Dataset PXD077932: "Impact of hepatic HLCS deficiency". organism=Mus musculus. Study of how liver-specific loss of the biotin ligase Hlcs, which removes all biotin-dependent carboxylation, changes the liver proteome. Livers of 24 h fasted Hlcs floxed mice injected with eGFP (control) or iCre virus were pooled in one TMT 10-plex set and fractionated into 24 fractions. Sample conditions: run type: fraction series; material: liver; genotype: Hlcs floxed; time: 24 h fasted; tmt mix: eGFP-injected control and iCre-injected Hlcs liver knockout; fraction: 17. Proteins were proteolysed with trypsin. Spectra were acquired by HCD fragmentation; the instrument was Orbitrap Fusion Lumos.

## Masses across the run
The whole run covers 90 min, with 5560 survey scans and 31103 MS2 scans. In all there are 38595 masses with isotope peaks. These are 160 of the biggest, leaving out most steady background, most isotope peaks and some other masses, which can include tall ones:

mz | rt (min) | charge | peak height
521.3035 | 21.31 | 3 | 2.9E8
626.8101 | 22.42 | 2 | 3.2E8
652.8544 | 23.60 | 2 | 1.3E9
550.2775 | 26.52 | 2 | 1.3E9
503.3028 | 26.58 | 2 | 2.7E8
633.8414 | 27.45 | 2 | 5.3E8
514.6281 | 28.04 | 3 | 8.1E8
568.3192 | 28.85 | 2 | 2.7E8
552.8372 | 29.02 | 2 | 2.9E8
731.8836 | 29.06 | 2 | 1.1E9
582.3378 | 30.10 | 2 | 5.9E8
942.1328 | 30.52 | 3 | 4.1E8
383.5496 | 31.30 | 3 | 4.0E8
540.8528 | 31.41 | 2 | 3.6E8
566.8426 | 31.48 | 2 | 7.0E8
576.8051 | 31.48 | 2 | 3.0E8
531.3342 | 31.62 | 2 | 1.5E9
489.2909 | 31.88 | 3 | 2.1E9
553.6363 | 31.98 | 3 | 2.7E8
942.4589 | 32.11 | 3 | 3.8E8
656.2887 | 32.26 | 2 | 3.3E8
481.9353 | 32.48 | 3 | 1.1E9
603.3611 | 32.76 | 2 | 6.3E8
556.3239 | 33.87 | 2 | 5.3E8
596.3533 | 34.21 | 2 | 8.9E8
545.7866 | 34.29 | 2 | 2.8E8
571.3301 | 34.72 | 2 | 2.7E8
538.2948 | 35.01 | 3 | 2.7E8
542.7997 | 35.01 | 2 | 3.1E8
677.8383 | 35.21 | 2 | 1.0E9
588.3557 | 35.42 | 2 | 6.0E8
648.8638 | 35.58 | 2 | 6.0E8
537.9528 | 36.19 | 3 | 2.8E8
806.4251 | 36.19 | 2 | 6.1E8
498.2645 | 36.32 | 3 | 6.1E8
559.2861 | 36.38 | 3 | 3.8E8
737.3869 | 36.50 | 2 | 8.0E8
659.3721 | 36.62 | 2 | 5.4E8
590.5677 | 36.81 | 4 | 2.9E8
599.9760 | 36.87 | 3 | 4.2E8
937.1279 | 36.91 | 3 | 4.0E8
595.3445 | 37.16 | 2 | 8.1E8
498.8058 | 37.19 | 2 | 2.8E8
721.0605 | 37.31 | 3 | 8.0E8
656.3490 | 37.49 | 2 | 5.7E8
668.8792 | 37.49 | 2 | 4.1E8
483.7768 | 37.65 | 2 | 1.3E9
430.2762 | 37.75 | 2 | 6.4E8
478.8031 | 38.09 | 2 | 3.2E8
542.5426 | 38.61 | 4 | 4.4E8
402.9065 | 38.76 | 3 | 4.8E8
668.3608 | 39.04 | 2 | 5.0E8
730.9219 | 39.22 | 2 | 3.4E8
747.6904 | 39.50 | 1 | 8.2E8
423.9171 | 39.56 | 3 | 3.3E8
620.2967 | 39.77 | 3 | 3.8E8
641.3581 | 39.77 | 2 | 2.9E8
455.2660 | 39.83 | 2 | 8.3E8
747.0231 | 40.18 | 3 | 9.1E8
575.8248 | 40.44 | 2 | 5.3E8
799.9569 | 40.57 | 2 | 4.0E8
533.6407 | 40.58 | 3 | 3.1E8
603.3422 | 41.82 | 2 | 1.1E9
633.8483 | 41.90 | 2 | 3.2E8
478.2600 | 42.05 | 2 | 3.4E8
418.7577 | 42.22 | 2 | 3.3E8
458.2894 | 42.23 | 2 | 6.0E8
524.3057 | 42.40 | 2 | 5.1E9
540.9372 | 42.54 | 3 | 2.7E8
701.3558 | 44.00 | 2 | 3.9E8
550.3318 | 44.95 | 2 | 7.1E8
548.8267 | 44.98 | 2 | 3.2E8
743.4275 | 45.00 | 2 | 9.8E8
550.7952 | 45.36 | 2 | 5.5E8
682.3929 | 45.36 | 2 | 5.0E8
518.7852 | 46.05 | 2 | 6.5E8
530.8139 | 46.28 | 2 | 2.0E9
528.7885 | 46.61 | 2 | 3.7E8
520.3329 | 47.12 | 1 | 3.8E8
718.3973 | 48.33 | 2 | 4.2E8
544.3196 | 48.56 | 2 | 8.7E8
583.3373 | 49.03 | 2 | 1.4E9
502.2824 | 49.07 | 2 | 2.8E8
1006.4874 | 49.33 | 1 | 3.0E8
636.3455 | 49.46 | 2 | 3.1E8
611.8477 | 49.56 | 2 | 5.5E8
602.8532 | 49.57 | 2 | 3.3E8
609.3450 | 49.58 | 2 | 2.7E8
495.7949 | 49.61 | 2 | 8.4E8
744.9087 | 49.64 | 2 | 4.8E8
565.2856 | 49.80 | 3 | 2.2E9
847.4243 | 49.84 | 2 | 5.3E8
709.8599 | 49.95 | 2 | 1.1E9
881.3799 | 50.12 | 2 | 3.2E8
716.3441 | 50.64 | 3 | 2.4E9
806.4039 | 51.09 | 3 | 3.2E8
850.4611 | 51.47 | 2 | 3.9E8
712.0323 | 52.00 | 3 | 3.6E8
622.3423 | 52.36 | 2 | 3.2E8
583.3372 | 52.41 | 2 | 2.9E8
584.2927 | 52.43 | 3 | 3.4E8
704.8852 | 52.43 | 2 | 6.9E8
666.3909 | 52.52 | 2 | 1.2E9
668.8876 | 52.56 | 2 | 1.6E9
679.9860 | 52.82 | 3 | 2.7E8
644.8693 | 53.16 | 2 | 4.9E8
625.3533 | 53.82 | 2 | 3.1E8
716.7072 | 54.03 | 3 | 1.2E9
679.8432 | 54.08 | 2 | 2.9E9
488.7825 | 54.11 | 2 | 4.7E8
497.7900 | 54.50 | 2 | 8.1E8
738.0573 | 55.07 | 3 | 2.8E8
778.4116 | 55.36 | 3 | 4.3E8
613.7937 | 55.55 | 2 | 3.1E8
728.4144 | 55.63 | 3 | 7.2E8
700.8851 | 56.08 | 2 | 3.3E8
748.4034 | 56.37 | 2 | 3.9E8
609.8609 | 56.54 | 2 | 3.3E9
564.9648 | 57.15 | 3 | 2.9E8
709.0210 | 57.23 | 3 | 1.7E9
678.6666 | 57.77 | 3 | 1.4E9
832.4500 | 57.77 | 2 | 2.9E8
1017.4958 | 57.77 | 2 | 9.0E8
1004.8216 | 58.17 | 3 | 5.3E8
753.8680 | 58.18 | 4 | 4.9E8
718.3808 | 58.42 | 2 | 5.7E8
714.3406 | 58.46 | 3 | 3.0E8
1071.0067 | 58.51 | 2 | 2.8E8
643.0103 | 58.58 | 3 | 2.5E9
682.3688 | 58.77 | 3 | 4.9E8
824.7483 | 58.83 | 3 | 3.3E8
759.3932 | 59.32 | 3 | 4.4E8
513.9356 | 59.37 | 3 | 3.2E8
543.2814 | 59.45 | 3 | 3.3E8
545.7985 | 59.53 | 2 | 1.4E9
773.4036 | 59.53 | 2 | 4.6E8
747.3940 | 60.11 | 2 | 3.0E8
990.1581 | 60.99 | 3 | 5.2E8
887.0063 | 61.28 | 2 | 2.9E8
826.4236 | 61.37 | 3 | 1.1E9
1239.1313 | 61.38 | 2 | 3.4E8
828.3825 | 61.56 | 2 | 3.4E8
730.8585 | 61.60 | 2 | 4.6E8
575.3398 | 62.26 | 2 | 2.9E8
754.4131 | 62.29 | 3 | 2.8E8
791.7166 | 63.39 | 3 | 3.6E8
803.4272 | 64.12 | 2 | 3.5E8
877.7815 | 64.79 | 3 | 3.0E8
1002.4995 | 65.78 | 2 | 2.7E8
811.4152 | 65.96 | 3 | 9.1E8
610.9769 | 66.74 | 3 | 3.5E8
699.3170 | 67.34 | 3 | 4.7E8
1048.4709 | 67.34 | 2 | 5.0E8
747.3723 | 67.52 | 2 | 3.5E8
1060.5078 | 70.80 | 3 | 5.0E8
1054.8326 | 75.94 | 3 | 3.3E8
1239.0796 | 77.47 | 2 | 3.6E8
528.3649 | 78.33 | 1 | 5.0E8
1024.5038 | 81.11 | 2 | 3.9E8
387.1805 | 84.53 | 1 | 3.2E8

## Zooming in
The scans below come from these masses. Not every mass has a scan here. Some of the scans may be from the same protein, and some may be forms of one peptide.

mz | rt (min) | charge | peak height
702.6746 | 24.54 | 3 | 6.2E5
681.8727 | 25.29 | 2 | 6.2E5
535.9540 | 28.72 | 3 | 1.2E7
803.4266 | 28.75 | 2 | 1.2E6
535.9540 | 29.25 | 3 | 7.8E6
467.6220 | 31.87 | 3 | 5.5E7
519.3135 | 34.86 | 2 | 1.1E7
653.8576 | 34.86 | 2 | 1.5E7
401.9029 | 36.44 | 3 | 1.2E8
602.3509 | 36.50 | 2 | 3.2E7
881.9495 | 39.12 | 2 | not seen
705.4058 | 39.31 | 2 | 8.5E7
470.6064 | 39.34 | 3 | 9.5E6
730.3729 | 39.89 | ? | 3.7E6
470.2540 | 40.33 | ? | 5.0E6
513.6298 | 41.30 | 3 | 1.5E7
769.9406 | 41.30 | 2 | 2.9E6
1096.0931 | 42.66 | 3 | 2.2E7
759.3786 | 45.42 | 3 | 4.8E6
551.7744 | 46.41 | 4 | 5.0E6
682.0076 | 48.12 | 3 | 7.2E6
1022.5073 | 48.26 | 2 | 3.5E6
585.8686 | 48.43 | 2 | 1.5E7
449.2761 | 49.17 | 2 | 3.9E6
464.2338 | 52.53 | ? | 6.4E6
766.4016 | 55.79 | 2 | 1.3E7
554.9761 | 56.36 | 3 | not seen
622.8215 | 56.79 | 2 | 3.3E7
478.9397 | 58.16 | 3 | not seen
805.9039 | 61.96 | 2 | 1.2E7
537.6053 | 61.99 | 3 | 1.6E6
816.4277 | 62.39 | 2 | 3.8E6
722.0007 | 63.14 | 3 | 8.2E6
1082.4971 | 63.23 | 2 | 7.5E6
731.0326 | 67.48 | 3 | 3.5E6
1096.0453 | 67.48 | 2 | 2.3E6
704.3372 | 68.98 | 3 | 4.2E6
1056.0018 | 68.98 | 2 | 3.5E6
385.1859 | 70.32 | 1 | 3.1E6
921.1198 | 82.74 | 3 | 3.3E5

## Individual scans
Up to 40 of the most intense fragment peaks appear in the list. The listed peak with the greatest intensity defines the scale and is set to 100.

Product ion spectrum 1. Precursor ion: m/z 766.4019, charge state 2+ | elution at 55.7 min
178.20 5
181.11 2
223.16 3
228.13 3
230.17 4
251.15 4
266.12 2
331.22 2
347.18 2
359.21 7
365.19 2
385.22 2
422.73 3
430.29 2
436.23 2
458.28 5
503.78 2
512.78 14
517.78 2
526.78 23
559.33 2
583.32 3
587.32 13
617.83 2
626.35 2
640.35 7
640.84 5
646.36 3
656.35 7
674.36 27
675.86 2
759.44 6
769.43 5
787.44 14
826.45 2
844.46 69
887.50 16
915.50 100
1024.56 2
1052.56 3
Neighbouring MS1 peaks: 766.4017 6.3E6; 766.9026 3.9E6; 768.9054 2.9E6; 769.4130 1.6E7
First choice: [TMT6plex]-EVESIGAHLNAY (0.99)
From: Cytochrome b-c1 complex subunit 1, mitochondrial (Uqcrc1, Q9CZ13)
Peak annotations:
b7: 915.50
b6: 844.46
b4: 674.36
b8²⁺: 526.78
a7: 887.50
b5: 787.44
b3: 587.32
b1: 359.21
b10²⁺: 640.35
b4-H2O: 656.35
a5: 759.44
b2: 458.28
b5-H2O: 769.43
HL internal: 251.15
tag ion: 230.17
b9²⁺: 583.32
HL-CO internal: 223.16
b8: 1052.56
a4: 646.36
LN internal: 228.13
a1: 331.22
HLN internal: 365.19
a8: 1024.56
b8-H2O²⁺: 517.78
a3: 559.33
a2: 430.29
AHLN internal: 436.23
b6-H2O: 826.45
GAH internal: 266.12
b11²⁺: 675.86

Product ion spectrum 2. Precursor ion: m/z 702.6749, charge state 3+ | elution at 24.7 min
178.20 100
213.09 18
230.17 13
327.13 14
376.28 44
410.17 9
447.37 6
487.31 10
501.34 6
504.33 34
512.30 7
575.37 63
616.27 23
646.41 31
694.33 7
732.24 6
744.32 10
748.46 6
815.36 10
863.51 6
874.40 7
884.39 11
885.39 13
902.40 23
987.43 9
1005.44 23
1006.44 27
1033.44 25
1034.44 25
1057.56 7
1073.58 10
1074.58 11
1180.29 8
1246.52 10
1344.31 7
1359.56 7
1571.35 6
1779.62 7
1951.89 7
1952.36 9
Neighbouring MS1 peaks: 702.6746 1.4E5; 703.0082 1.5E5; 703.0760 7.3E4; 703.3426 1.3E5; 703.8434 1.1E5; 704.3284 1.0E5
First choice: ERNTDQASMPDNTAAQK[TMT6plex] (0.99)
From: Myosin-9 (Myh9, Q8VDD5) (or a close relative)
Peak annotations:
y3: 575.37
y1: 376.28
y2: 504.33
y4: 646.41
a9 M+1: 1006.44
b9 M+1: 1034.44
b9: 1033.44
b8: 902.40
b5: 616.27
a9: 1005.44
PD internal: 213.09
PDN internal: 327.13
tag ion: 230.17
b8-H2O: 884.39
y8 M+1: 1074.58
b6: 744.32
y2-NH3: 487.31
b7: 815.36
y8: 1073.58
a8: 874.40
b12: 1359.56

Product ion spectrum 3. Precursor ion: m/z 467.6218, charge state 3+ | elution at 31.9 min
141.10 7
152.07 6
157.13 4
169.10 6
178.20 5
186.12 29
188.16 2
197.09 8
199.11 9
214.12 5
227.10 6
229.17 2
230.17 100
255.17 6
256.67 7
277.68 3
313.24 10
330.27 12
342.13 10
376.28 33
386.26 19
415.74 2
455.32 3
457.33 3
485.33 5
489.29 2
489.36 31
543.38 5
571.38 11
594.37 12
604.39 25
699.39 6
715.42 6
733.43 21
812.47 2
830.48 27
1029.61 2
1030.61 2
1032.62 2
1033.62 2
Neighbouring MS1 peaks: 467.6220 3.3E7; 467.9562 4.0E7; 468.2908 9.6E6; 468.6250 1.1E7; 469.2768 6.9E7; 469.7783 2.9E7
First choice: NVK[TMT6plex]PEDIK[TMT6plex] (0.99)
From: Mitochondrial-processing peptidase subunit alpha (Pmpca, Q9DC61)
Peak annotations:
tag ion: 230.17
y1: 376.28
y2: 489.36
a2: 186.12
y5: 830.48
y3: 604.39
y4: 733.43
y6²⁺: 594.37
b3: 571.38
PED internal: 342.13
PE-CO internal: 199.11
b2-NH3: 197.09
y4-H2O: 715.42
K[TMT6plex]PED internal: 699.39
PE internal: 227.10
a3: 543.38
b2: 214.12
K[TMT6plex]P internal: 455.32
b3-NH3²⁺: 277.68
VK[TMT6plex] internal: 457.33
y5²⁺: 415.74
y5-H2O: 812.47

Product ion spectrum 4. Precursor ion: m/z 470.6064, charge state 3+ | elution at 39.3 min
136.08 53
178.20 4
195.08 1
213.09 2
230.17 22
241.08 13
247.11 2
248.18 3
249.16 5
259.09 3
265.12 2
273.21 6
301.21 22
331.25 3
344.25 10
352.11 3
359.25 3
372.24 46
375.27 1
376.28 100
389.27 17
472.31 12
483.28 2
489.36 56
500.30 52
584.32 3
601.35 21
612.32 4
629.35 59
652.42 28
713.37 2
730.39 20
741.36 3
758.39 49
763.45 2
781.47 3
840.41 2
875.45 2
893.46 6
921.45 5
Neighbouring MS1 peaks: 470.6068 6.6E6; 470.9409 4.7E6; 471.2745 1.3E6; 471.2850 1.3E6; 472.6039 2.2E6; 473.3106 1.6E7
First choice: [TMT6plex]-AAQEEYIK[TMT6plex] (0.99)
From: Fructose-bisphosphate aldolase A (Aldoa, P05064)
Peak annotations:
y1: 376.28
b4: 629.35
y2: 489.36
imm Y: 136.08
b3: 500.30
b5: 758.39
b2: 372.24
y3: 652.42
b1: 301.21
tag ion: 230.17
a4: 601.35
a5: 730.39
EE-H2O internal: 241.08
a3: 472.31
a2: 344.25
a1: 273.21
a6: 893.46
b6: 921.45
b4-NH3: 612.32
y4: 781.47
b5-NH3: 741.36
y1-NH3: 359.25
EE internal: 259.09
y4-H2O: 763.45
b3-NH3: 483.28

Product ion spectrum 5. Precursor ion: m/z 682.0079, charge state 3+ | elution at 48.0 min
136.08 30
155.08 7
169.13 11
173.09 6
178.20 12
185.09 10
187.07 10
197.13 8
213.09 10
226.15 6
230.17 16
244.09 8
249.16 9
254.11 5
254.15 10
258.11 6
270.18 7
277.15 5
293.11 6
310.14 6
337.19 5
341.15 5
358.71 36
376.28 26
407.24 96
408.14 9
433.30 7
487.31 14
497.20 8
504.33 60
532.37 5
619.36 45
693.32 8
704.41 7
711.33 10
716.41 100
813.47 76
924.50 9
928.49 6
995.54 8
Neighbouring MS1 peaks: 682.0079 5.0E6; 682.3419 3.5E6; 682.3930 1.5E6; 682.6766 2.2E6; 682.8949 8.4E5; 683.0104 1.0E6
First choice: EAAGEGPVLYEDPPDQK[TMT6plex] (0.90)
From: DNA repair nuclease/redox regulator APEX1 (Apex1, P28352)
Peak annotations:
y4: 716.41
y5²⁺: 407.24
y5: 813.47
y2: 504.33
y3: 619.36
y4²⁺: 358.71
imm Y: 136.08
y1: 376.28
tag ion: 230.17
y2-NH3: 487.31
PV-CO internal: 169.13
DP-CO internal: 185.09
DP internal: 213.09
GE internal: 187.07
b8: 711.33
GPV internal: 254.15
LY-CO internal: 249.16
YED internal: 408.14
b6-H2O: 497.20
DQ internal: 244.09
b8-H2O: 693.32
PV internal: 197.13
GP internal: 155.08
YE internal: 293.11
a2: 173.09
y6: 928.49
DPP internal: 310.14
AGE internal: 258.11
LY internal: 277.15
PDQ internal: 341.15
b3-H2O: 254.11

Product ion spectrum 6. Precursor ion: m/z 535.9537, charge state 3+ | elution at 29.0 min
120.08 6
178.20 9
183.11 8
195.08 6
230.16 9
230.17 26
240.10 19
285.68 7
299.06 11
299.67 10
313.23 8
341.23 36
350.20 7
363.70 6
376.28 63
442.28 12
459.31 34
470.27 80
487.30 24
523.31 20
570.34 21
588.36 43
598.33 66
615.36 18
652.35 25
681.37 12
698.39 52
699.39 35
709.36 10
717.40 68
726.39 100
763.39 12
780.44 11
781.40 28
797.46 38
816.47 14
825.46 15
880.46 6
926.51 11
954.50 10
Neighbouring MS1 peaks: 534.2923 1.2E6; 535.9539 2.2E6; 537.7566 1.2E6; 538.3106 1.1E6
First choice: RALEQQVEEM[Oxidation]K[TMT6plex] (0.99)
From: Myosin-9 (Myh9, Q8VDD5)
Peak annotations:
b6: 726.39
b4: 470.27
y4-CH4SO: 717.40
b5: 598.33
y1: 376.28
a6: 698.39
y3-CH4SO: 588.36
a7: 797.46
b3: 341.23
y2-CH4SO: 459.31
y4: 781.40
tag ion: 230.17
y3: 652.35
y2: 523.31
b7: 825.46
y5-CH4SO: 816.47
y4-H2O: 763.39
a4: 442.28
a8: 926.51
b8: 954.50
b5²⁺: 299.67
b6-NH3: 709.36
a3: 313.23
y5: 880.46
b6²⁺: 363.70

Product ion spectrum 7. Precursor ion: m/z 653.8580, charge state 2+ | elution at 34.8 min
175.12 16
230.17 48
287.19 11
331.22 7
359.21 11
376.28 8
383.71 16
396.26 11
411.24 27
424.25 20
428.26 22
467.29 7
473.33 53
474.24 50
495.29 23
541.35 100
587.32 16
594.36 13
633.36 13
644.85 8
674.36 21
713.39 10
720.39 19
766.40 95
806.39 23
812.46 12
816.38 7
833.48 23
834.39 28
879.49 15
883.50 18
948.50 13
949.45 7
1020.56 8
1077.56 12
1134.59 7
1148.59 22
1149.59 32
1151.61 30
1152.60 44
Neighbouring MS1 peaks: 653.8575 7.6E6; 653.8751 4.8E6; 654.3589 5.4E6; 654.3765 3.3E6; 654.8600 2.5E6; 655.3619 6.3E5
First choice: [TMT6plex]-EDLSC[Carbamidomethyl]PK[TMT6plex] (0.99)
From: Complement C4-A (C4a, A0AAQ4VMX2) (or a close relative)
Peak annotations:
y2: 473.33
b2: 474.24
tag ion: 230.17
b5: 834.39
a5: 806.39
y5: 833.48
b4: 674.36
y4: 720.39
b3: 587.32
y3: 633.36
y6: 948.50
b1: 359.21
y1: 376.28
parent-H2O²⁺: 644.85
a1: 331.22
b5-H2O: 816.38

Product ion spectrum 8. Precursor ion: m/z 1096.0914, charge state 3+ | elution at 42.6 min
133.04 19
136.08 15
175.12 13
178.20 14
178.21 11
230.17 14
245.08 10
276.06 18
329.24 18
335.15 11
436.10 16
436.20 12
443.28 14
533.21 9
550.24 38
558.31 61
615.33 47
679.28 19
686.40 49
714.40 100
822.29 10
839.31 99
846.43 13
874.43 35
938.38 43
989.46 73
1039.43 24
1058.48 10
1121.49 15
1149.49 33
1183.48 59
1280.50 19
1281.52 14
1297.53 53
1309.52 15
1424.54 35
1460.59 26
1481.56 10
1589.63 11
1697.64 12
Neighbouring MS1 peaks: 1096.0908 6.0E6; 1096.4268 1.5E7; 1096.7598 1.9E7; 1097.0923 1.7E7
First choice: [TMT6plex]-VNDGVC[Carbamidomethyl]DC[Carbamidomethyl]C[Carbamidomethyl]DGTDEYNSGTVC[Carbamidomethyl]ENTC[Carbamidomethyl]R (0.99)
From: Glucosidase 2 subunit beta (Prkcsh, O08795)
Peak annotations:
b5: 714.40
y6: 839.31
b7: 989.46
b3: 558.31
y10: 1183.48
y11: 1297.53
a5: 686.40
b4: 615.33
y7: 938.38
y4: 550.24
b10: 1424.54
b6: 874.43
b8: 1149.49
y12: 1460.59
y8: 1039.43
y11-NH3: 1280.50
imm C(cam): 133.04
y5: 679.28
C[Carbamidomethyl]D internal: 276.06
b1: 329.24
C[Carbamidomethyl]DC[Carbamidomethyl] internal: 436.10
imm Y: 136.08
a8: 1121.49
b9: 1309.52
b2: 443.28
tag ion: 230.17
a9: 1281.52
y1: 175.12
a6: 846.43
y3: 436.20
b13: 1697.64
y2: 335.15
y13: 1589.63
y6-NH3: 822.29
DE internal: 245.08
b11: 1481.56
y4-NH3: 533.21

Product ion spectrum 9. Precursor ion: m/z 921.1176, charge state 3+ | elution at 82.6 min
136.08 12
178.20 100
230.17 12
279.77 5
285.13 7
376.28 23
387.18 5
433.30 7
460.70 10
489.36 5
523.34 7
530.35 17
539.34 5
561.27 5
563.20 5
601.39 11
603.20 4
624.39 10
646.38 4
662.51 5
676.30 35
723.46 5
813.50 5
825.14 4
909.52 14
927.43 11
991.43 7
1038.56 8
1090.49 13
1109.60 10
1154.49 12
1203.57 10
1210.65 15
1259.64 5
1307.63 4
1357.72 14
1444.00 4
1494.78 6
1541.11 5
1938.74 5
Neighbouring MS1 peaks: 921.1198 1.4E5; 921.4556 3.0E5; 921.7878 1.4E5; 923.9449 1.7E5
First choice: [TMT6plex]-ESDDPM[Oxidation]AYIHFTAEGEVTFK[TMT6plex] (0.99)
From: Endoplasmin (Hsp90b1, P08113)
Peak annotations:
b4: 676.30
y1: 376.28
y9: 1210.65
y10: 1357.72
y6: 909.52
b8-CH4SO: 1090.49
tag ion: 230.17
b8: 1154.49
imm Y: 136.08
b7-CH4SO: 927.43
b9-CH4SO: 1203.57
y3: 624.39
y8: 1109.60
y7: 1038.56
y2: 523.34
HF internal: 285.13
b7: 991.43
y11: 1494.78
y4: 723.46
b3: 561.27

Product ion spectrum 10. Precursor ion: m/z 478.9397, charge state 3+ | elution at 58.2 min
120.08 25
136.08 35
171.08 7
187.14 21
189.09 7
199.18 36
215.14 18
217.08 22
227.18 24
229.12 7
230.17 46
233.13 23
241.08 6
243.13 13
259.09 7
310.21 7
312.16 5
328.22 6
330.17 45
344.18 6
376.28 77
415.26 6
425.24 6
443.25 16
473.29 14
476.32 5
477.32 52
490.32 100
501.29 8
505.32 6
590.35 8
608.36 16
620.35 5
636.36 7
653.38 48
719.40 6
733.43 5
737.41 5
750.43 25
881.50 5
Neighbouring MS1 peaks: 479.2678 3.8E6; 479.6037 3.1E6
First choice: TDLLLEPYNK[TMT6plex] (0.99)
From: Myosin-9 (Myh9, Q8VDD5)
Peak annotations:
y2: 490.32
y1: 376.28
y3: 653.38
tag ion: 230.17
b3: 330.17
LL-CO internal: 199.18
imm Y: 136.08
y4: 750.43
LL internal: 227.18
b2: 217.08
LE-CO internal: 215.14
b4: 443.25
y2-NH3: 473.29
LE internal: 243.13
a2: 189.09
y3-NH3: 636.36
DL internal: 229.12
a4: 415.26
b4-H2O: 425.24
b3-H2O: 312.16

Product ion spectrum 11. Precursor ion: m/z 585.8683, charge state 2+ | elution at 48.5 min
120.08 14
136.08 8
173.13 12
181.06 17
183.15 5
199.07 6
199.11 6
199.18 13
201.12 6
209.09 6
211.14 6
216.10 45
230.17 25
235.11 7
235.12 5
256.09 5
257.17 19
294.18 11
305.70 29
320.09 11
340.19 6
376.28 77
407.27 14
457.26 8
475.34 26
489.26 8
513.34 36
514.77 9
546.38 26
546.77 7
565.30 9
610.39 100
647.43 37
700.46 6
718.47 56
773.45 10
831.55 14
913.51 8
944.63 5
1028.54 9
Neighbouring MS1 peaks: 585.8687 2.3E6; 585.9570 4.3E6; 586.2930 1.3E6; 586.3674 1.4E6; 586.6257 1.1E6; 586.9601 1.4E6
First choice: EPLIATAVK[TMT6plex] (0.99)
From: Peroxisomal membrane protein PEX14 (Pex14, Q9R0A0)
Peak annotations:
y1: 376.28
y5: 718.47
y4: 647.43
y2: 475.34
y3: 546.38
tag ion: 230.17
y6: 831.55
y5-H2O: 700.46
b2-H2O: 209.09
b3: 340.19
a2: 199.11
y7: 944.63

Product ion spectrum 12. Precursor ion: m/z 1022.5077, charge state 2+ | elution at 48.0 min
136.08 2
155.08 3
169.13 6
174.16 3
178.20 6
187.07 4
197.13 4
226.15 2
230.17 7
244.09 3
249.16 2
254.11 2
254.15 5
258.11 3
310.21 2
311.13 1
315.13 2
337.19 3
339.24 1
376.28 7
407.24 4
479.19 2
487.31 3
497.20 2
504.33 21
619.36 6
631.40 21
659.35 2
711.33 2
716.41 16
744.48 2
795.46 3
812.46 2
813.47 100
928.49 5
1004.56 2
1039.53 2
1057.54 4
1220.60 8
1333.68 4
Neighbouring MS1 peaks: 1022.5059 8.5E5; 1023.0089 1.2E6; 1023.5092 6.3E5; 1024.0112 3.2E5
The same neutral mass as scan 5, in a different charge state and at about the same time. Recurring here: scan 5's b8, y1, y2, y3, y4, y5 and y6.
First choice: EAAGEGPVLYEDPPDQK[TMT6plex] (0.99)
From: DNA repair nuclease/redox regulator APEX1 (Apex1, P28352)
Peak annotations:
y5: 813.47
y2: 504.33
y4: 716.41
y8: 1220.60
tag ion: 230.17
y1: 376.28
y3: 619.36
PV-CO internal: 169.13
y6: 928.49
GPV internal: 254.15
y7: 1057.54
PV internal: 197.13
y9: 1333.68
GE internal: 187.07
y5-H2O: 795.46
DQ internal: 244.09
GP internal: 155.08
AGE internal: 258.11
y2-NH3: 487.31
PVL internal: 310.21
AGEG internal: 315.13
b6-H2O: 497.20
imm Y: 136.08
y7-H2O: 1039.53
b3-H2O: 254.11
b8: 711.33
b4-H2O: 311.13

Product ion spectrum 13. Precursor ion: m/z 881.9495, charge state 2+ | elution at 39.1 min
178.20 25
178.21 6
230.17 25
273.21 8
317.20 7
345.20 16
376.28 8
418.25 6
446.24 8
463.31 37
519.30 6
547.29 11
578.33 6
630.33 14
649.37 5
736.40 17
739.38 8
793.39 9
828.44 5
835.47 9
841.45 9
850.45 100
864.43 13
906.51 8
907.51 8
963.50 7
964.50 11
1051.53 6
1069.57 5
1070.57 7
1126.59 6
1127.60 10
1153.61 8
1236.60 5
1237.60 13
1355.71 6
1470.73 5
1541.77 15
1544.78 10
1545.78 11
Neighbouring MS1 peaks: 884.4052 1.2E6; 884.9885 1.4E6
First choice: [TMT6plex]-DTTM[Oxidation]YAVSADSK[TMT6plex] (0.99)
From: Mitochondrial-processing peptidase subunit alpha (Pmpca, Q9DC61)
Peak annotations:
y2: 463.31
tag ion: 230.17
y5: 736.40
b1: 345.20
b4-CH4SO: 630.33
b6-CH4SO: 864.43
b3: 547.29
b5-CH4SO: 793.39
y6: 835.47
y1: 376.28
b2: 446.24
y7 M+1: 907.51
y7: 906.51
b7-CH4SO: 963.50
a1: 317.20
a3: 519.30
a2: 418.25
y3: 578.33
y4: 649.37
b10-CH4SO: 1236.60
y8: 1069.57

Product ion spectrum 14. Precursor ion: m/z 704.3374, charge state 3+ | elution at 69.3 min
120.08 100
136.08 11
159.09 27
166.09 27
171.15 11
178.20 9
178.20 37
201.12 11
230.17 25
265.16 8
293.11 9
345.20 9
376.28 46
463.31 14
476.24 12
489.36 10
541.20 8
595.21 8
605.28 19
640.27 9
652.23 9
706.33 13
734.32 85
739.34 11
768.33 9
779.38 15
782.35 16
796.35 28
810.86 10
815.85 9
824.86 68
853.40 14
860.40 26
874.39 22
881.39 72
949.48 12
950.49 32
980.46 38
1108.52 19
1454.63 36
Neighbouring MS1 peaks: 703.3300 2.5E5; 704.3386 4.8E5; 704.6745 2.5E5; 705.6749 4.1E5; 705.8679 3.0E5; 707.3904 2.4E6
First choice: [TMT6plex]-DMEEFVQSSGDHGVVVF (0.99)
From: UDP-glucuronosyltransferase 2B17 (Ugt2b17, P17717)
Peak annotations:
imm F: 120.08
b4: 734.32
b5: 881.39
b13²⁺: 824.86
b6: 980.46
b11: 1454.63
b12²⁺: 796.35
y1: 166.09
tag ion: 230.17
b14²⁺: 874.39
b3: 605.28
b7: 1108.52
a5: 853.40
a4: 706.33
b2: 476.24
b1: 345.20
b13-H2O²⁺: 815.85
y2: 265.16

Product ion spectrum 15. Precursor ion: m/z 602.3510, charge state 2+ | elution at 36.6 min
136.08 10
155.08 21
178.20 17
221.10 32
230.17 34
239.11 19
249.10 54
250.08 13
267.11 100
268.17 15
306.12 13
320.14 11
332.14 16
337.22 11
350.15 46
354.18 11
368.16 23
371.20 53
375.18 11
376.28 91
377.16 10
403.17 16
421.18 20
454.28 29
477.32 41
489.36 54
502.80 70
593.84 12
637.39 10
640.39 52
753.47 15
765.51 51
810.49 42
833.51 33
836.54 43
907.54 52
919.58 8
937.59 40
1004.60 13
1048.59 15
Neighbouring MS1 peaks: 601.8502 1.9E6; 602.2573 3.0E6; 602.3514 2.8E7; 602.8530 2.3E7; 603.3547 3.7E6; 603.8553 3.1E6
First choice: EHTAYLIK[TMT6plex] (0.99)
From: Cytochrome b-c1 complex subunit 1, mitochondrial (Uqcrc1, Q9CZ13)
Peak annotations:
b2: 267.11
y1: 376.28
b2-H2O: 249.10
y2: 489.36
y4: 765.51
b3-H2O: 350.15
y5: 836.54
y6: 937.59
tag ion: 230.17
b3: 368.16
b4-H2O: 421.18
a2: 239.11
parent-NH3²⁺: 593.84
imm Y: 136.08
y6-H2O: 919.58

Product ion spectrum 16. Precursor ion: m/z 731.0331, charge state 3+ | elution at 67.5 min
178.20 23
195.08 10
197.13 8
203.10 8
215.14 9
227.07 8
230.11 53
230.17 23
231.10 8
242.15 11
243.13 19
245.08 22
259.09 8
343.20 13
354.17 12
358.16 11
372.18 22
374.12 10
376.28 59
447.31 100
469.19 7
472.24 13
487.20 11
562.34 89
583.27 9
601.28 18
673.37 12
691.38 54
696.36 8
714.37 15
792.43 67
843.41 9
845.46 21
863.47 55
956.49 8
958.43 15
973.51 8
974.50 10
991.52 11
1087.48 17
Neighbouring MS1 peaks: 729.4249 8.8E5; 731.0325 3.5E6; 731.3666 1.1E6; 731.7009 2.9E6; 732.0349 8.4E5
First choice: TQLEELEDELQATEDAK[TMT6plex] (0.99)
From: Myosin-9 (Myh9, Q8VDD5) (or a close relative)
Peak annotations:
y2: 447.31
y3: 562.34
y5: 792.43
y1: 376.28
y6: 863.47
y4: 691.38
b2: 230.11
tag ion: 230.17
ED internal: 245.08
LEE internal: 372.18
y6-H2O: 845.46
LE internal: 243.13
b5: 601.28
b9: 1087.48
b8: 958.43
b6: 714.37
b3: 343.20
b4: 472.24
y4-H2O: 673.37
LEE-H2O internal: 354.17
QL internal: 242.15
y7: 991.52
LED internal: 358.16
ELED internal: 487.20
y7-NH3: 974.50
EDE internal: 374.12
LE-CO internal: 215.14
b5-H2O: 583.27
b7: 843.41
b6-H2O: 696.36
EE internal: 259.09
ED-H2O internal: 227.07
TE-CO internal: 203.10
TE internal: 231.10
y7-H2O: 973.51

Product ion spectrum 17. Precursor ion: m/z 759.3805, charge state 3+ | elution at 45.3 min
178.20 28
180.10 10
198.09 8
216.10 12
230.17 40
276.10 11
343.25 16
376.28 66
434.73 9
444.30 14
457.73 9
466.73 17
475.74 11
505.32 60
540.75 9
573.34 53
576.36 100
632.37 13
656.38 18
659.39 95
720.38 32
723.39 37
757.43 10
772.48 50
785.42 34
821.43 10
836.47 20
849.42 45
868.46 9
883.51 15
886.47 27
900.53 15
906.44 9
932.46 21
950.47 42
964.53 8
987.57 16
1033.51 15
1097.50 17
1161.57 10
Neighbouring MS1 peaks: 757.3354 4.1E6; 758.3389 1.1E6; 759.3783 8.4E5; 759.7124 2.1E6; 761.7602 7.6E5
First choice: [TMT6plex]-LTEM[Dioxidation]ETMQSQLM[Oxidation]AEK[TMT6plex] (0.55) / [TMT6plex]-LTEMETM[Dioxidation]QSQLM[Oxidation]AEK[TMT6plex] (0.35)
These differ only in where the modification sits.
From: Myosin-9 (Myh9, Q8VDD5)
Peak annotations (best match):
y3: 576.36
y4-CH4SO: 659.39
y1: 376.28
y2: 505.32
b3: 573.34
y5-CH4SO: 772.48
tag ion: 230.17
y4: 723.39
y5: 836.47
b7: 1097.50
b1: 343.25
y7-CH4SO: 987.57
y6-CH4SO: 900.53
b2: 444.30
y6: 964.53

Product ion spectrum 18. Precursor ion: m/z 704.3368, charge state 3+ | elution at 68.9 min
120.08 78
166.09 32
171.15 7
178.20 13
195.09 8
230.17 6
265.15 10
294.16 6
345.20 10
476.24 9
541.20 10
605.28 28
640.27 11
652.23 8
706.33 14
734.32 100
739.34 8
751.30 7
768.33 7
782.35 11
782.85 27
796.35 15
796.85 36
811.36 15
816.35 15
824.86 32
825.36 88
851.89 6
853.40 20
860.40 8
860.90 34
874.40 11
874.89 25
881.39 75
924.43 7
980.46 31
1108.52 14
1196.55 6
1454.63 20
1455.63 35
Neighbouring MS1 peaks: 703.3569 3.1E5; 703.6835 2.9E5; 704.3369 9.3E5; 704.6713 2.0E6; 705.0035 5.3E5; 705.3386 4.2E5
Same precursor as scan 14 and at about the same time. Shared peaks include that scan's b6, b7, b11, b12²⁺, b13²⁺, b14²⁺, y1 and y2.
First choice: [TMT6plex]-DMEEFVQSSGDHGVVVF (0.99)
From: UDP-glucuronosyltransferase 2B17 (Ugt2b17, P17717)
Peak annotations:
b4: 734.32
imm F: 120.08
b5: 881.39
b11 M+1: 1455.63
b13²⁺: 824.86
y1: 166.09
b6: 980.46
b3: 605.28
y16-H2O²⁺: 874.89
a5: 853.40
b11: 1454.63
b12²⁺: 796.35
b7: 1108.52
a4: 706.33
b14²⁺: 874.40
b1: 345.20
y2: 265.15
b2: 476.24
HG internal: 195.09
tag ion: 230.17
HGV internal: 294.16

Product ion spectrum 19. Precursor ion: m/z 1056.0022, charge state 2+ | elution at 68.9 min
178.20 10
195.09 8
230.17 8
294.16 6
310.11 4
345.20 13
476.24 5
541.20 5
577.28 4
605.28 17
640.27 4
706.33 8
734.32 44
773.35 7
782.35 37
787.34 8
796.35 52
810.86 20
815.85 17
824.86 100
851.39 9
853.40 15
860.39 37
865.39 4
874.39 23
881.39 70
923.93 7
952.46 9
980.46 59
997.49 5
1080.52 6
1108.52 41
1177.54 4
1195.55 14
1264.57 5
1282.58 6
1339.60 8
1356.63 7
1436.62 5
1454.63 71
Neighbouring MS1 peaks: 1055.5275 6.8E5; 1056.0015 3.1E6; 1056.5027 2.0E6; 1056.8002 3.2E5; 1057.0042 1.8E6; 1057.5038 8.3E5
Same neutral mass as scan 14, at another charge and at about the same time. The peaks in common include scan 14's b4, b5, b6, b7, b11, b12²⁺, b13²⁺ and b14²⁺.
First choice: [TMT6plex]-DMEEFVQSSGDHGVVVF (0.99)
From: UDP-glucuronosyltransferase 2B17 (Ugt2b17, P17717)
Peak annotations:
b13²⁺: 824.86
b11: 1454.63
b5: 881.39
b6: 980.46
b12²⁺: 796.35
b4: 734.32
b7: 1108.52
b14²⁺: 874.39
b13-H2O²⁺: 815.85
b3: 605.28
a5: 853.40
b8: 1195.55
b1: 345.20
a6: 952.46
b12-H2O²⁺: 787.34
tag ion: 230.17
a4: 706.33
HG internal: 195.09
b10: 1339.60
b15²⁺: 923.93
b9: 1282.58
a7: 1080.52
HGV internal: 294.16
b9-H2O: 1264.57
b2: 476.24
b11-H2O: 1436.62
b8-H2O: 1177.54
b14-H2O²⁺: 865.39
a3: 577.28
GDH internal: 310.11

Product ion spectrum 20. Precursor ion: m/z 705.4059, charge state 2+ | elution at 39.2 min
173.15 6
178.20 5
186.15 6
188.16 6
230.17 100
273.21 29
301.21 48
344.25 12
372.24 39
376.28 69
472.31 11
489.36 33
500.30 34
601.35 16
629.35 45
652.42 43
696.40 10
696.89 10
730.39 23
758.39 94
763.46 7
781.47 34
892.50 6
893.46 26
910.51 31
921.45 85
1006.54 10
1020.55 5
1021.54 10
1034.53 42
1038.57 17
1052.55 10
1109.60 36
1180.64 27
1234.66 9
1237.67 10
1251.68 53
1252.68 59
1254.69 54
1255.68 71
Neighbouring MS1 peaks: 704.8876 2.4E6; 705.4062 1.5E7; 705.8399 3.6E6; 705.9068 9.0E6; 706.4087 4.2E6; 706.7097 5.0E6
Same neutral mass as scan 4, at another charge and at about the same time. Shared peaks include scan 4's b3, b4, b5, b6, y1, y2, y3 and y4.
First choice: [TMT6plex]-AAQEEYIK[TMT6plex] (0.99)
From: Fructose-bisphosphate aldolase A (Aldoa, P05064)
Peak annotations:
tag ion: 230.17
b5: 758.39
b6: 921.45
y1: 376.28
b1: 301.21
b4: 629.35
y3: 652.42
b7: 1034.53
b2: 372.24
y7: 1109.60
b3: 500.30
y4: 781.47
y2: 489.36
y5: 910.51
a1: 273.21
a6: 893.46
a5: 730.39
y6: 1038.57
a4: 601.35
a2: 344.25
a3: 472.31
parent-H2O²⁺: 696.40
parent-NH3²⁺: 696.89
y6-NH3: 1021.54
a7: 1006.54
y4-H2O: 763.46
y5-H2O: 892.50
y6-H2O: 1020.55

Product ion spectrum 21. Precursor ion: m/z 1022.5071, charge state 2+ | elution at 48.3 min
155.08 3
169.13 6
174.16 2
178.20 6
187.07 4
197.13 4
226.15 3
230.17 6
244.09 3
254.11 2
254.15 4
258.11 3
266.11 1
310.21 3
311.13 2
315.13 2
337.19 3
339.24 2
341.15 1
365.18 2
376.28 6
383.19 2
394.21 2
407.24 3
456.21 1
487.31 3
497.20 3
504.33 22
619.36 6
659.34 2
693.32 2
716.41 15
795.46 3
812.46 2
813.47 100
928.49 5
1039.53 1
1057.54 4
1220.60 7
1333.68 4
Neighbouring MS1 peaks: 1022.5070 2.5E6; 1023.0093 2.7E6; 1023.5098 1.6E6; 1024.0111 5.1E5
Same precursor as scan 12 and at about the same time. The peaks in common include that scan's y2, y3, y4, y5, y6, y7, y8 and y9.
First choice: EAAGEGPVLYEDPPDQK[TMT6plex] (0.99)
From: DNA repair nuclease/redox regulator APEX1 (Apex1, P28352)
Peak annotations:
y5: 813.47
y2: 504.33
y4: 716.41
y8: 1220.60
y3: 619.36
y1: 376.28
PV-CO internal: 169.13
tag ion: 230.17
y6: 928.49
GE internal: 187.07
y9: 1333.68
GPV internal: 254.15
PV internal: 197.13
y7: 1057.54
y2-NH3: 487.31
DQ internal: 244.09
y5-H2O: 795.46
AGE internal: 258.11
PVL internal: 310.21
b6-H2O: 497.20
GP internal: 155.08
AGEG internal: 315.13
EGPV internal: 383.19
b8-H2O: 693.32
b4-H2O: 311.13
b3-H2O: 254.11
y7-H2O: 1039.53
PDQ internal: 341.15

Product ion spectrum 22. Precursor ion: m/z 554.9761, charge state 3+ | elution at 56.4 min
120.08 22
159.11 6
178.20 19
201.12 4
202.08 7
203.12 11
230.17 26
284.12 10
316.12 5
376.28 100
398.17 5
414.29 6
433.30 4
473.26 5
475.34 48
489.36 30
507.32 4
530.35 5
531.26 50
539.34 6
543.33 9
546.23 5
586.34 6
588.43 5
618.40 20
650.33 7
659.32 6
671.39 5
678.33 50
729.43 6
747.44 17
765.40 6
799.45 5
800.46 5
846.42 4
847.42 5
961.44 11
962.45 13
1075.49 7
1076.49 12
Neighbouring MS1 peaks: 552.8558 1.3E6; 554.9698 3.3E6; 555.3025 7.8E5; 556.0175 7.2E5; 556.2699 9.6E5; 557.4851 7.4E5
First choice: [TMT6plex]-ALEQQVEEMK[TMT6plex] (0.99)
From: Myosin-9 (Myh9, Q8VDD5)
Peak annotations:
y1: 376.28
tag ion: 230.17
b3: 543.33
y4: 765.40
b2: 414.29
b4: 671.39
b5 M+1: 800.46
b5: 799.45
y2: 507.32

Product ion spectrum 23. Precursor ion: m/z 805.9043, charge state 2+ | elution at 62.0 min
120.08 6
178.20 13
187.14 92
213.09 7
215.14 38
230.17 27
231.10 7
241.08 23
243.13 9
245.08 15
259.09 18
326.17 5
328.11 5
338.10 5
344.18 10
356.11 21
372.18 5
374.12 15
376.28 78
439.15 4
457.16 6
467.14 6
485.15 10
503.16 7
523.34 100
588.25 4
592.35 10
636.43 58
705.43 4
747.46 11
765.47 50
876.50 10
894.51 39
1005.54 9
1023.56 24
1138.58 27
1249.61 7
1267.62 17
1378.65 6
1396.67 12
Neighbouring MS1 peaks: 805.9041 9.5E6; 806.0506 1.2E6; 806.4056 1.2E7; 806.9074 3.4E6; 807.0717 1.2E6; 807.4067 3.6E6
First choice: TLEEDEEELFK[TMT6plex] (0.99)
From: Ran-specific GTPase-activating protein (Ranbp1, P34022)
Peak annotations:
y2: 523.34
a2: 187.14
y1: 376.28
y3: 636.43
y4: 765.47
y5: 894.51
b2: 215.14
tag ion: 230.17
y7: 1138.58
y6: 1023.56
EE-H2O internal: 241.08
EED-H2O internal: 356.11
EE internal: 259.09
y8: 1267.62
EED internal: 374.12
ED internal: 245.08
y9: 1396.67
y4-H2O: 747.46
y5-H2O: 876.50
b3: 344.18
y6-H2O: 1005.54
LE internal: 243.13
y8-H2O: 1249.61
EEDE internal: 503.16
EE-CO internal: 231.10
imm F: 120.08
y9-H2O: 1378.65
b3-H2O: 326.17
LEE internal: 372.18
b5: 588.25

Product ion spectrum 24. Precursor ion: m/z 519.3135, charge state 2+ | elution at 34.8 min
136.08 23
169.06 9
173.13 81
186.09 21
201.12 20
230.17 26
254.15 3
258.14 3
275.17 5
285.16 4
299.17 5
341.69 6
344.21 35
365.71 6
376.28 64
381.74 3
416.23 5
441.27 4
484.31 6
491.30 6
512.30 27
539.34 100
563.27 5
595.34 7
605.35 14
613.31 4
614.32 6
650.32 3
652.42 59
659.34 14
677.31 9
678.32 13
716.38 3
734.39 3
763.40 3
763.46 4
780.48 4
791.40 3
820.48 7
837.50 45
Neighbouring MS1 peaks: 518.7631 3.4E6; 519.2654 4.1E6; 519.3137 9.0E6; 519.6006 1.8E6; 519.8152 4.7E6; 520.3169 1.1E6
First choice: TVGQLYK[TMT6plex] (0.98)
From: Myosin-9 (Myh9, Q8VDD5) (or a close relative)
Peak annotations:
y2: 539.34
a2: 173.13
y1: 376.28
y3: 652.42
y5: 837.50
tag ion: 230.17
imm Y: 136.08
GQ internal: 186.09
b2: 201.12
y5-NH3: 820.48
GQL internal: 299.17
y4: 780.48
y4-NH3: 763.46
VGQ internal: 285.16
b3: 258.14

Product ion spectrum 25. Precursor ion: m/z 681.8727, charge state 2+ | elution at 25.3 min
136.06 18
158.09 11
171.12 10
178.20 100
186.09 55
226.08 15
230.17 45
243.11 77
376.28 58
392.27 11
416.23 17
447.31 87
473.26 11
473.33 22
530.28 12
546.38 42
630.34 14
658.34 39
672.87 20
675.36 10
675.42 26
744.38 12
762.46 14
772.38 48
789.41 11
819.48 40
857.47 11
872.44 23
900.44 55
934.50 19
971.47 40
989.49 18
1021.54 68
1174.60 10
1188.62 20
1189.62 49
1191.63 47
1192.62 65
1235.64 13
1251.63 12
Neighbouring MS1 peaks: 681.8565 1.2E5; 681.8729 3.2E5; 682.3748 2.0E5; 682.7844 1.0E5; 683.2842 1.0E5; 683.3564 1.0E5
First choice: [TMT6plex]-GEGGQNQSK[TMT6plex] (0.75)
Peak annotations:
GGQ internal: 243.11
y1: 376.28
b7: 900.44
b6: 772.38
tag ion: 230.17
b5: 658.34
a7: 872.44
parent-H2O²⁺: 672.87
b2: 416.23
a5: 630.34
a6: 744.38
b4: 530.28
b3: 473.26

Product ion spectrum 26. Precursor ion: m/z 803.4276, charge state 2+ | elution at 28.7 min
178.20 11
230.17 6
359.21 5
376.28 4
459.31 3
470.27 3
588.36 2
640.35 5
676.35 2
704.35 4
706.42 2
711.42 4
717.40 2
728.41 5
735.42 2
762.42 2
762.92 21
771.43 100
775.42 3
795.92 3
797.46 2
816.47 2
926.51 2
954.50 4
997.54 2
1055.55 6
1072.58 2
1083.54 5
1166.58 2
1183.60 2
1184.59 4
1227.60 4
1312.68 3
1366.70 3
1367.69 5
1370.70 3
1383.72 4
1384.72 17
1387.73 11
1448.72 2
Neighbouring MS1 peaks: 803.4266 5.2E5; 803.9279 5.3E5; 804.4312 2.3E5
Same neutral mass as scan 6, at another charge and at about the same time. The peaks in common include that scan's b4, b8 and y1.
First choice: RALEQQVEEM[Oxidation]K[TMT6plex] (0.75)
From: Myosin-9 (Myh9, Q8VDD5), if the peptide is right
Peak annotations:
parent-CH4SO²⁺: 771.43
tag ion: 230.17
a9: 1055.55
b9: 1083.54
y1: 376.28
b8: 954.50
y2-CH4SO: 459.31
b4: 470.27
y4-CH4SO: 717.40
y3-CH4SO: 588.36
y7-CH4SO: 1072.58
y5-CH4SO: 816.47
a8: 926.51
b10-CH4SO: 1166.58

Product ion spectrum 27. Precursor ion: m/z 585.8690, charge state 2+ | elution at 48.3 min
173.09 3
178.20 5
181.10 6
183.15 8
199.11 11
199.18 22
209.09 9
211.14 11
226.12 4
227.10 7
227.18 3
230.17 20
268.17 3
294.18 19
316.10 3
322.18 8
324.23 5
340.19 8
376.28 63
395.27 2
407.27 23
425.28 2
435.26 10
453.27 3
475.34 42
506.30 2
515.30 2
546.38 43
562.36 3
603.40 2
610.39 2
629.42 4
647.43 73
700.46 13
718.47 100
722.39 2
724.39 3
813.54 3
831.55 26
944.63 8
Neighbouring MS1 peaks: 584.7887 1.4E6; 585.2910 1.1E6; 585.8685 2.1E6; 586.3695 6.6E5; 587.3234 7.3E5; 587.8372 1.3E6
The same precursor as scan 11 and at about the same time. Shared peaks include scan 11's b3, y1, y2, y3, y4, y5, y6 and y7.
First choice: EPLIATAVK[TMT6plex] (0.99)
From: Peroxisomal membrane protein PEX14 (Pex14, Q9R0A0)
Peak annotations:
y5: 718.47
y4: 647.43
y1: 376.28
y3: 546.38
y2: 475.34
y6: 831.55
LI-CO internal: 199.18
tag ion: 230.17
y5-H2O: 700.46
PL internal: 211.14
a2: 199.11
b4-H2O: 435.26
b2-H2O: 209.09
y7: 944.63
b3: 340.19
b3-H2O: 322.18
PL-CO internal: 183.15
b2: 227.10
PLI internal: 324.23
y4-H2O: 629.42
AT internal: 173.09
y6-H2O: 813.54
LI internal: 227.18
b4: 453.27
b5-H2O: 506.30
PLIA internal: 395.27
a4: 425.28

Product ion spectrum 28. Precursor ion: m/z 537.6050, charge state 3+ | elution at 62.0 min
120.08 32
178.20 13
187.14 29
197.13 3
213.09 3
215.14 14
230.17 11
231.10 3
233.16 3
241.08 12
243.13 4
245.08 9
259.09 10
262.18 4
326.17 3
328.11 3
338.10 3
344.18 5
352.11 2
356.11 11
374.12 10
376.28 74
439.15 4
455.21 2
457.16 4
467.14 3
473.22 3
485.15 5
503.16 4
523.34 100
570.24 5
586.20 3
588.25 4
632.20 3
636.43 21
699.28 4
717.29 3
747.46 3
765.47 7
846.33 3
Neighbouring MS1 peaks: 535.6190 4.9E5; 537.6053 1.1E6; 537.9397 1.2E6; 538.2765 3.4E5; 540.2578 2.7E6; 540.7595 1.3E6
The same neutral mass as scan 23, in a different charge state and at about the same time. The peaks in common include that scan's b2, b3, b5, y1, y2, y3 and y4.
First choice: TLEEDEEELFK[TMT6plex] (0.99)
From: Ran-specific GTPase-activating protein (Ranbp1, P34022)
Peak annotations:
y2: 523.34
y1: 376.28
imm F: 120.08
a2: 187.14
y3: 636.43
b2: 215.14
EE-H2O internal: 241.08
tag ion: 230.17
EED-H2O internal: 356.11
EE internal: 259.09
EED internal: 374.12
ED internal: 245.08
y4: 765.47
b3: 344.18
b5-H2O: 570.24
b5: 588.25
b6-H2O: 699.28
EEDE internal: 503.16
LE internal: 243.13
y2²⁺: 262.18
b4: 473.22
y4-H2O: 747.46
EE-CO internal: 231.10
b6: 717.29
b2-H2O: 197.13
b3-H2O: 326.17
b7: 846.33
b4-H2O: 455.21

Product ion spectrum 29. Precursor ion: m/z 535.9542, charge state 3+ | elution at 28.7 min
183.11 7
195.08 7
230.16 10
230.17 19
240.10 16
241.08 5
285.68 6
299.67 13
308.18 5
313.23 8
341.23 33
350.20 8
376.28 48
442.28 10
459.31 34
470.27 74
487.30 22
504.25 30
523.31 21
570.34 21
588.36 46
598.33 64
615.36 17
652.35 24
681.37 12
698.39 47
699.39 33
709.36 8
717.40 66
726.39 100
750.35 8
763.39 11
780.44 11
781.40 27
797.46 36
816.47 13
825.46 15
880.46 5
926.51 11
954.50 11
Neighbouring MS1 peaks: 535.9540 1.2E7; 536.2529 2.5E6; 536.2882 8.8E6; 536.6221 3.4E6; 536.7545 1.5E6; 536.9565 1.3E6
The same precursor as scan 6 and at about the same time. Recurring here: that scan's b6, b7, b8, y1, y2, y3, y4 and y5.
First choice: RALEQQVEEM[Oxidation]K[TMT6plex] (0.99)
From: Myosin-9 (Myh9, Q8VDD5)
Peak annotations:
b6: 726.39
b4: 470.27
y4-CH4SO: 717.40
b5: 598.33
y1: 376.28
a6: 698.39
y3-CH4SO: 588.36
a7: 797.46
y2-CH4SO: 459.31
b3: 341.23
y4: 781.40
y3: 652.35
y2: 523.31
tag ion: 230.17
b7: 825.46
y5-CH4SO: 816.47
b5²⁺: 299.67
b8: 954.50
a8: 926.51
y4-H2O: 763.39
a4: 442.28
b6-NH3: 709.36
a3: 313.23
y5: 880.46

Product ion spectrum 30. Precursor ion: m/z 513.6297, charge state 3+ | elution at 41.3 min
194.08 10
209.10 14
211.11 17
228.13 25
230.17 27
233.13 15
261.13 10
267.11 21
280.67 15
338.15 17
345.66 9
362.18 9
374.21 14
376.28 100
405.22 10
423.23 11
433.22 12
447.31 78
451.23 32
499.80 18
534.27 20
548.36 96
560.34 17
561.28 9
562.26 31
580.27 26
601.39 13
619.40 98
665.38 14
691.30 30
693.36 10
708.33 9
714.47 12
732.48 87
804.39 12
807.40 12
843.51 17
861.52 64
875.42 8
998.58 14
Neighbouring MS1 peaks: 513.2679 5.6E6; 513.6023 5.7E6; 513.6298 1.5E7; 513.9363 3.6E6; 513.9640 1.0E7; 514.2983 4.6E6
First choice: VQELAHELATAK[TMT6plex] (0.99)
From: Peroxisomal membrane protein PEX14 (Pex14, Q9R0A0)
Peak annotations:
y1: 376.28
y4: 619.40
y3: 548.36
y5: 732.48
y2: 447.31
y6: 861.52
ELAH internal: 451.23
tag ion: 230.17
b2: 228.13
HE internal: 267.11
y7²⁺: 499.80
b2-NH3: 211.11
y6-H2O: 843.51
AHE internal: 338.15
y7: 998.58
AH internal: 209.10
y4-H2O: 601.39
b7: 807.40
y5-H2O: 714.47

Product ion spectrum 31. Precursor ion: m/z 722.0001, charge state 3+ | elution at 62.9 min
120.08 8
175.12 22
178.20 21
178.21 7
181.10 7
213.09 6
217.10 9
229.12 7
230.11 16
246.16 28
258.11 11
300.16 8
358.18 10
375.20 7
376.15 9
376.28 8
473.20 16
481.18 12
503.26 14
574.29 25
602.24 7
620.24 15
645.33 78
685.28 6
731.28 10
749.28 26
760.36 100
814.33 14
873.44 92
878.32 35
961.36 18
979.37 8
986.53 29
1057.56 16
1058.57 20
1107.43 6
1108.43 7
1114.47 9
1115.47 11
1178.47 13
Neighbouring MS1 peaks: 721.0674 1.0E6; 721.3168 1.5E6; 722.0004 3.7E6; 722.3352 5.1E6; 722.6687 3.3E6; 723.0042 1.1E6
First choice: M[Oxidation]PPYDEETQAIIDAAQEAR (0.98)
From: Glucosidase 2 subunit beta (Prkcsh, O08795)
Peak annotations:
y7: 760.36
y8: 873.44
y6: 645.33
b7: 878.32
y9: 986.53
y2: 246.16
b6: 749.28
y5: 574.29
y1: 175.12
y10 M+1: 1058.57
b8-H2O: 961.36
PPYD internal: 473.20
y10: 1057.56
TQ internal: 230.11
b5: 620.24
y4: 503.26
b7-CH4SO: 814.33
b10: 1178.47
b10-CH4SO M+1: 1115.47
QE internal: 258.11
y3-NH3: 358.18
PPYDEE internal: 731.28
a2: 217.10
b10-CH4SO: 1114.47
PYD internal: 376.15
b8: 979.37
IDA internal: 300.16
b2-CH4SO: 181.10
b9 M+1: 1108.43
ID internal: 229.12
PPYDE internal: 602.24
y3: 375.20
b9: 1107.43
b6-CH4SO: 685.28

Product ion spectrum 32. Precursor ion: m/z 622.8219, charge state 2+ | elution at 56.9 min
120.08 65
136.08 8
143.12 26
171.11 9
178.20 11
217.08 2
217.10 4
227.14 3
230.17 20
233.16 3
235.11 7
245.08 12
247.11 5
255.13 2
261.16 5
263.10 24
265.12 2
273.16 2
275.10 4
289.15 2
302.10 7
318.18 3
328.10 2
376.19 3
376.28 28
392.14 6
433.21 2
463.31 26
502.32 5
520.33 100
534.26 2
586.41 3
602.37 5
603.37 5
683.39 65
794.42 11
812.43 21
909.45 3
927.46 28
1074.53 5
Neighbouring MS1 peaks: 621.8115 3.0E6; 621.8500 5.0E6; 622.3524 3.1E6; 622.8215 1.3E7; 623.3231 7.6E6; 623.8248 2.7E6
First choice: GLFDEYGSK[TMT6plex] (0.99)
From: Endoplasmin (Hsp90b1, P08113)
Peak annotations:
y3: 520.33
y4: 683.39
imm F: 120.08
y1: 376.28
y6: 927.46
a2: 143.12
y2: 463.31
FD internal: 263.10
y5: 812.43
tag ion: 230.17
DE internal: 245.08
y5-H2O: 794.42
b2: 171.11
imm Y: 136.08
FD-CO internal: 235.11
FDE internal: 392.14
y3-H2O: 502.32
LF internal: 261.16
y7: 1074.53
y6-H2O: 909.45
b3: 318.18
LFD internal: 376.19
LF-CO internal: 233.16
DE-CO internal: 217.08
b4: 433.21

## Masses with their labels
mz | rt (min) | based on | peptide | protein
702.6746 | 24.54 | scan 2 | ERNTDQASMPDNTAAQK[TMT6plex] | Myh9 (or a close relative)
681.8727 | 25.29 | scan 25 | [TMT6plex]-GEGGQNQSK[TMT6plex] (uncertain) | -
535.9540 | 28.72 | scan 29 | RALEQQVEEM[Oxidation]K[TMT6plex] | Myh9
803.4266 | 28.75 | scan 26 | RALEQQVEEM[Oxidation]K[TMT6plex] (uncertain) | Myh9, if the peptide is right
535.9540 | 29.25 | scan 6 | RALEQQVEEM[Oxidation]K[TMT6plex] | Myh9
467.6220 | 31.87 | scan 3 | NVK[TMT6plex]PEDIK[TMT6plex] | Pmpca
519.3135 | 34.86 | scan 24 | TVGQLYK[TMT6plex] | Myh9 (or a close relative)
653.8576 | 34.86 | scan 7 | [TMT6plex]-EDLSC[Carbamidomethyl]PK[TMT6plex] | C4a (or a close relative)
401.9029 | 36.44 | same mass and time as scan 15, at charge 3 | EHTAYLIK[TMT6plex] | Uqcrc1
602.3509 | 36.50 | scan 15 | EHTAYLIK[TMT6plex] | Uqcrc1
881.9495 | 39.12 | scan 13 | [TMT6plex]-DTTM[Oxidation]YAVSADSK[TMT6plex] | Pmpca
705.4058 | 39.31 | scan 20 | [TMT6plex]-AAQEEYIK[TMT6plex] | Aldoa
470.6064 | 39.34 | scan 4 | [TMT6plex]-AAQEEYIK[TMT6plex] | Aldoa
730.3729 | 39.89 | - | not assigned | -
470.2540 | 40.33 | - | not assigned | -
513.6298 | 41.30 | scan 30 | VQELAHELATAK[TMT6plex] | Pex14
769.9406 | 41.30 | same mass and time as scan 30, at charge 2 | VQELAHELATAK[TMT6plex] | Pex14
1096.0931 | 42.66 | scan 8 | [TMT6plex]-VNDGVC[Carbamidomethyl]DC[Carbamidomethyl]C[Carbamidomethyl]DGTDEYNSGTVC[Carbamidomethyl]ENTC[Carbamidomethyl]R | Prkcsh
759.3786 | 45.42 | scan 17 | [TMT6plex]-LTEM[Dioxidation]ETMQSQLM[Oxidation]AEK[TMT6plex] (site uncertain) | Myh9
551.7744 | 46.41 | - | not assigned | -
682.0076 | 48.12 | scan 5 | EAAGEGPVLYEDPPDQK[TMT6plex] | Apex1
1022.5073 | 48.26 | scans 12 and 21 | EAAGEGPVLYEDPPDQK[TMT6plex] | Apex1
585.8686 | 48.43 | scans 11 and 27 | EPLIATAVK[TMT6plex] | Pex14
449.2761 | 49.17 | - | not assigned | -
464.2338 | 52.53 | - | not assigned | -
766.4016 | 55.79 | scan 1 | [TMT6plex]-EVESIGAHLNAY | Uqcrc1
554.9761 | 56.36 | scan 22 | [TMT6plex]-ALEQQVEEMK[TMT6plex] | Myh9
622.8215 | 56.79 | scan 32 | GLFDEYGSK[TMT6plex] | Hsp90b1
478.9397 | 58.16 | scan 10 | TDLLLEPYNK[TMT6plex] | Myh9
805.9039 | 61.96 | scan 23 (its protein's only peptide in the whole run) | TLEEDEEELFK[TMT6plex] | Ranbp1 (rests on one peptide)
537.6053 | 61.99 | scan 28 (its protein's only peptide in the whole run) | TLEEDEEELFK[TMT6plex] | Ranbp1 (rests on one peptide)
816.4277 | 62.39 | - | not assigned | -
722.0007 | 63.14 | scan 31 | M[Oxidation]PPYDEETQAIIDAAQEAR | Prkcsh
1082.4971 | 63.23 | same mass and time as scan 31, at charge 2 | M[Oxidation]PPYDEETQAIIDAAQEAR | Prkcsh
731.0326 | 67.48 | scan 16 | TQLEELEDELQATEDAK[TMT6plex] | Myh9 (or a close relative)
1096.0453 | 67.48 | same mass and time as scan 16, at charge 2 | TQLEELEDELQATEDAK[TMT6plex] | Myh9 (or a close relative)
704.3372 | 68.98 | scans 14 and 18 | [TMT6plex]-DMEEFVQSSGDHGVVVF | Ugt2b17
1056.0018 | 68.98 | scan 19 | [TMT6plex]-DMEEFVQSSGDHGVVVF | Ugt2b17
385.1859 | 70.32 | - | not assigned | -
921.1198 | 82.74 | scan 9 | [TMT6plex]-ESDDPM[Oxidation]AYIHFTAEGEVTFK[TMT6plex] | Hsp90b1

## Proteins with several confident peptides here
- Scans 1 and 15: 2 peptides of Cytochrome b-c1 complex subunit 1, mitochondrial (Uqcrc1, Q9CZ13). These scans cover residues 112-123 and 127-134 of its 480 residues.
- Scans 2, 6, 10, 16, 17, 22, 24 and 29: 7 peptides of Myosin-9 (Myh9, Q8VDD5). These scans cover residues 290-299, 357-373, 645-651, 868-882 and 1528-1555 of its 1960 residues. 3 of the peptides could also come from a close relative. Scan 26 may belong here too.
- Scans 3 and 13: 2 peptides of Mitochondrial-processing peptidase subunit alpha (Pmpca, Q9DC61). These scans cover residues 146-157 and 470-477 of its 524 residues.
- Scans 8 and 31: 2 peptides of Glucosidase 2 subunit beta (Prkcsh, O08795). These scans cover residues 92-117 and 349-367 of its 521 residues.
- Scans 9 and 32: 2 peptides of Endoplasmin (Hsp90b1, P08113). These scans cover residues 365-384 and 396-404 of its 802 residues.
- Scans 11, 27 and 30: 2 peptides of Peroxisomal membrane protein PEX14 (Pex14, Q9R0A0). These scans cover residues 26-34 and 184-195 of its 376 residues.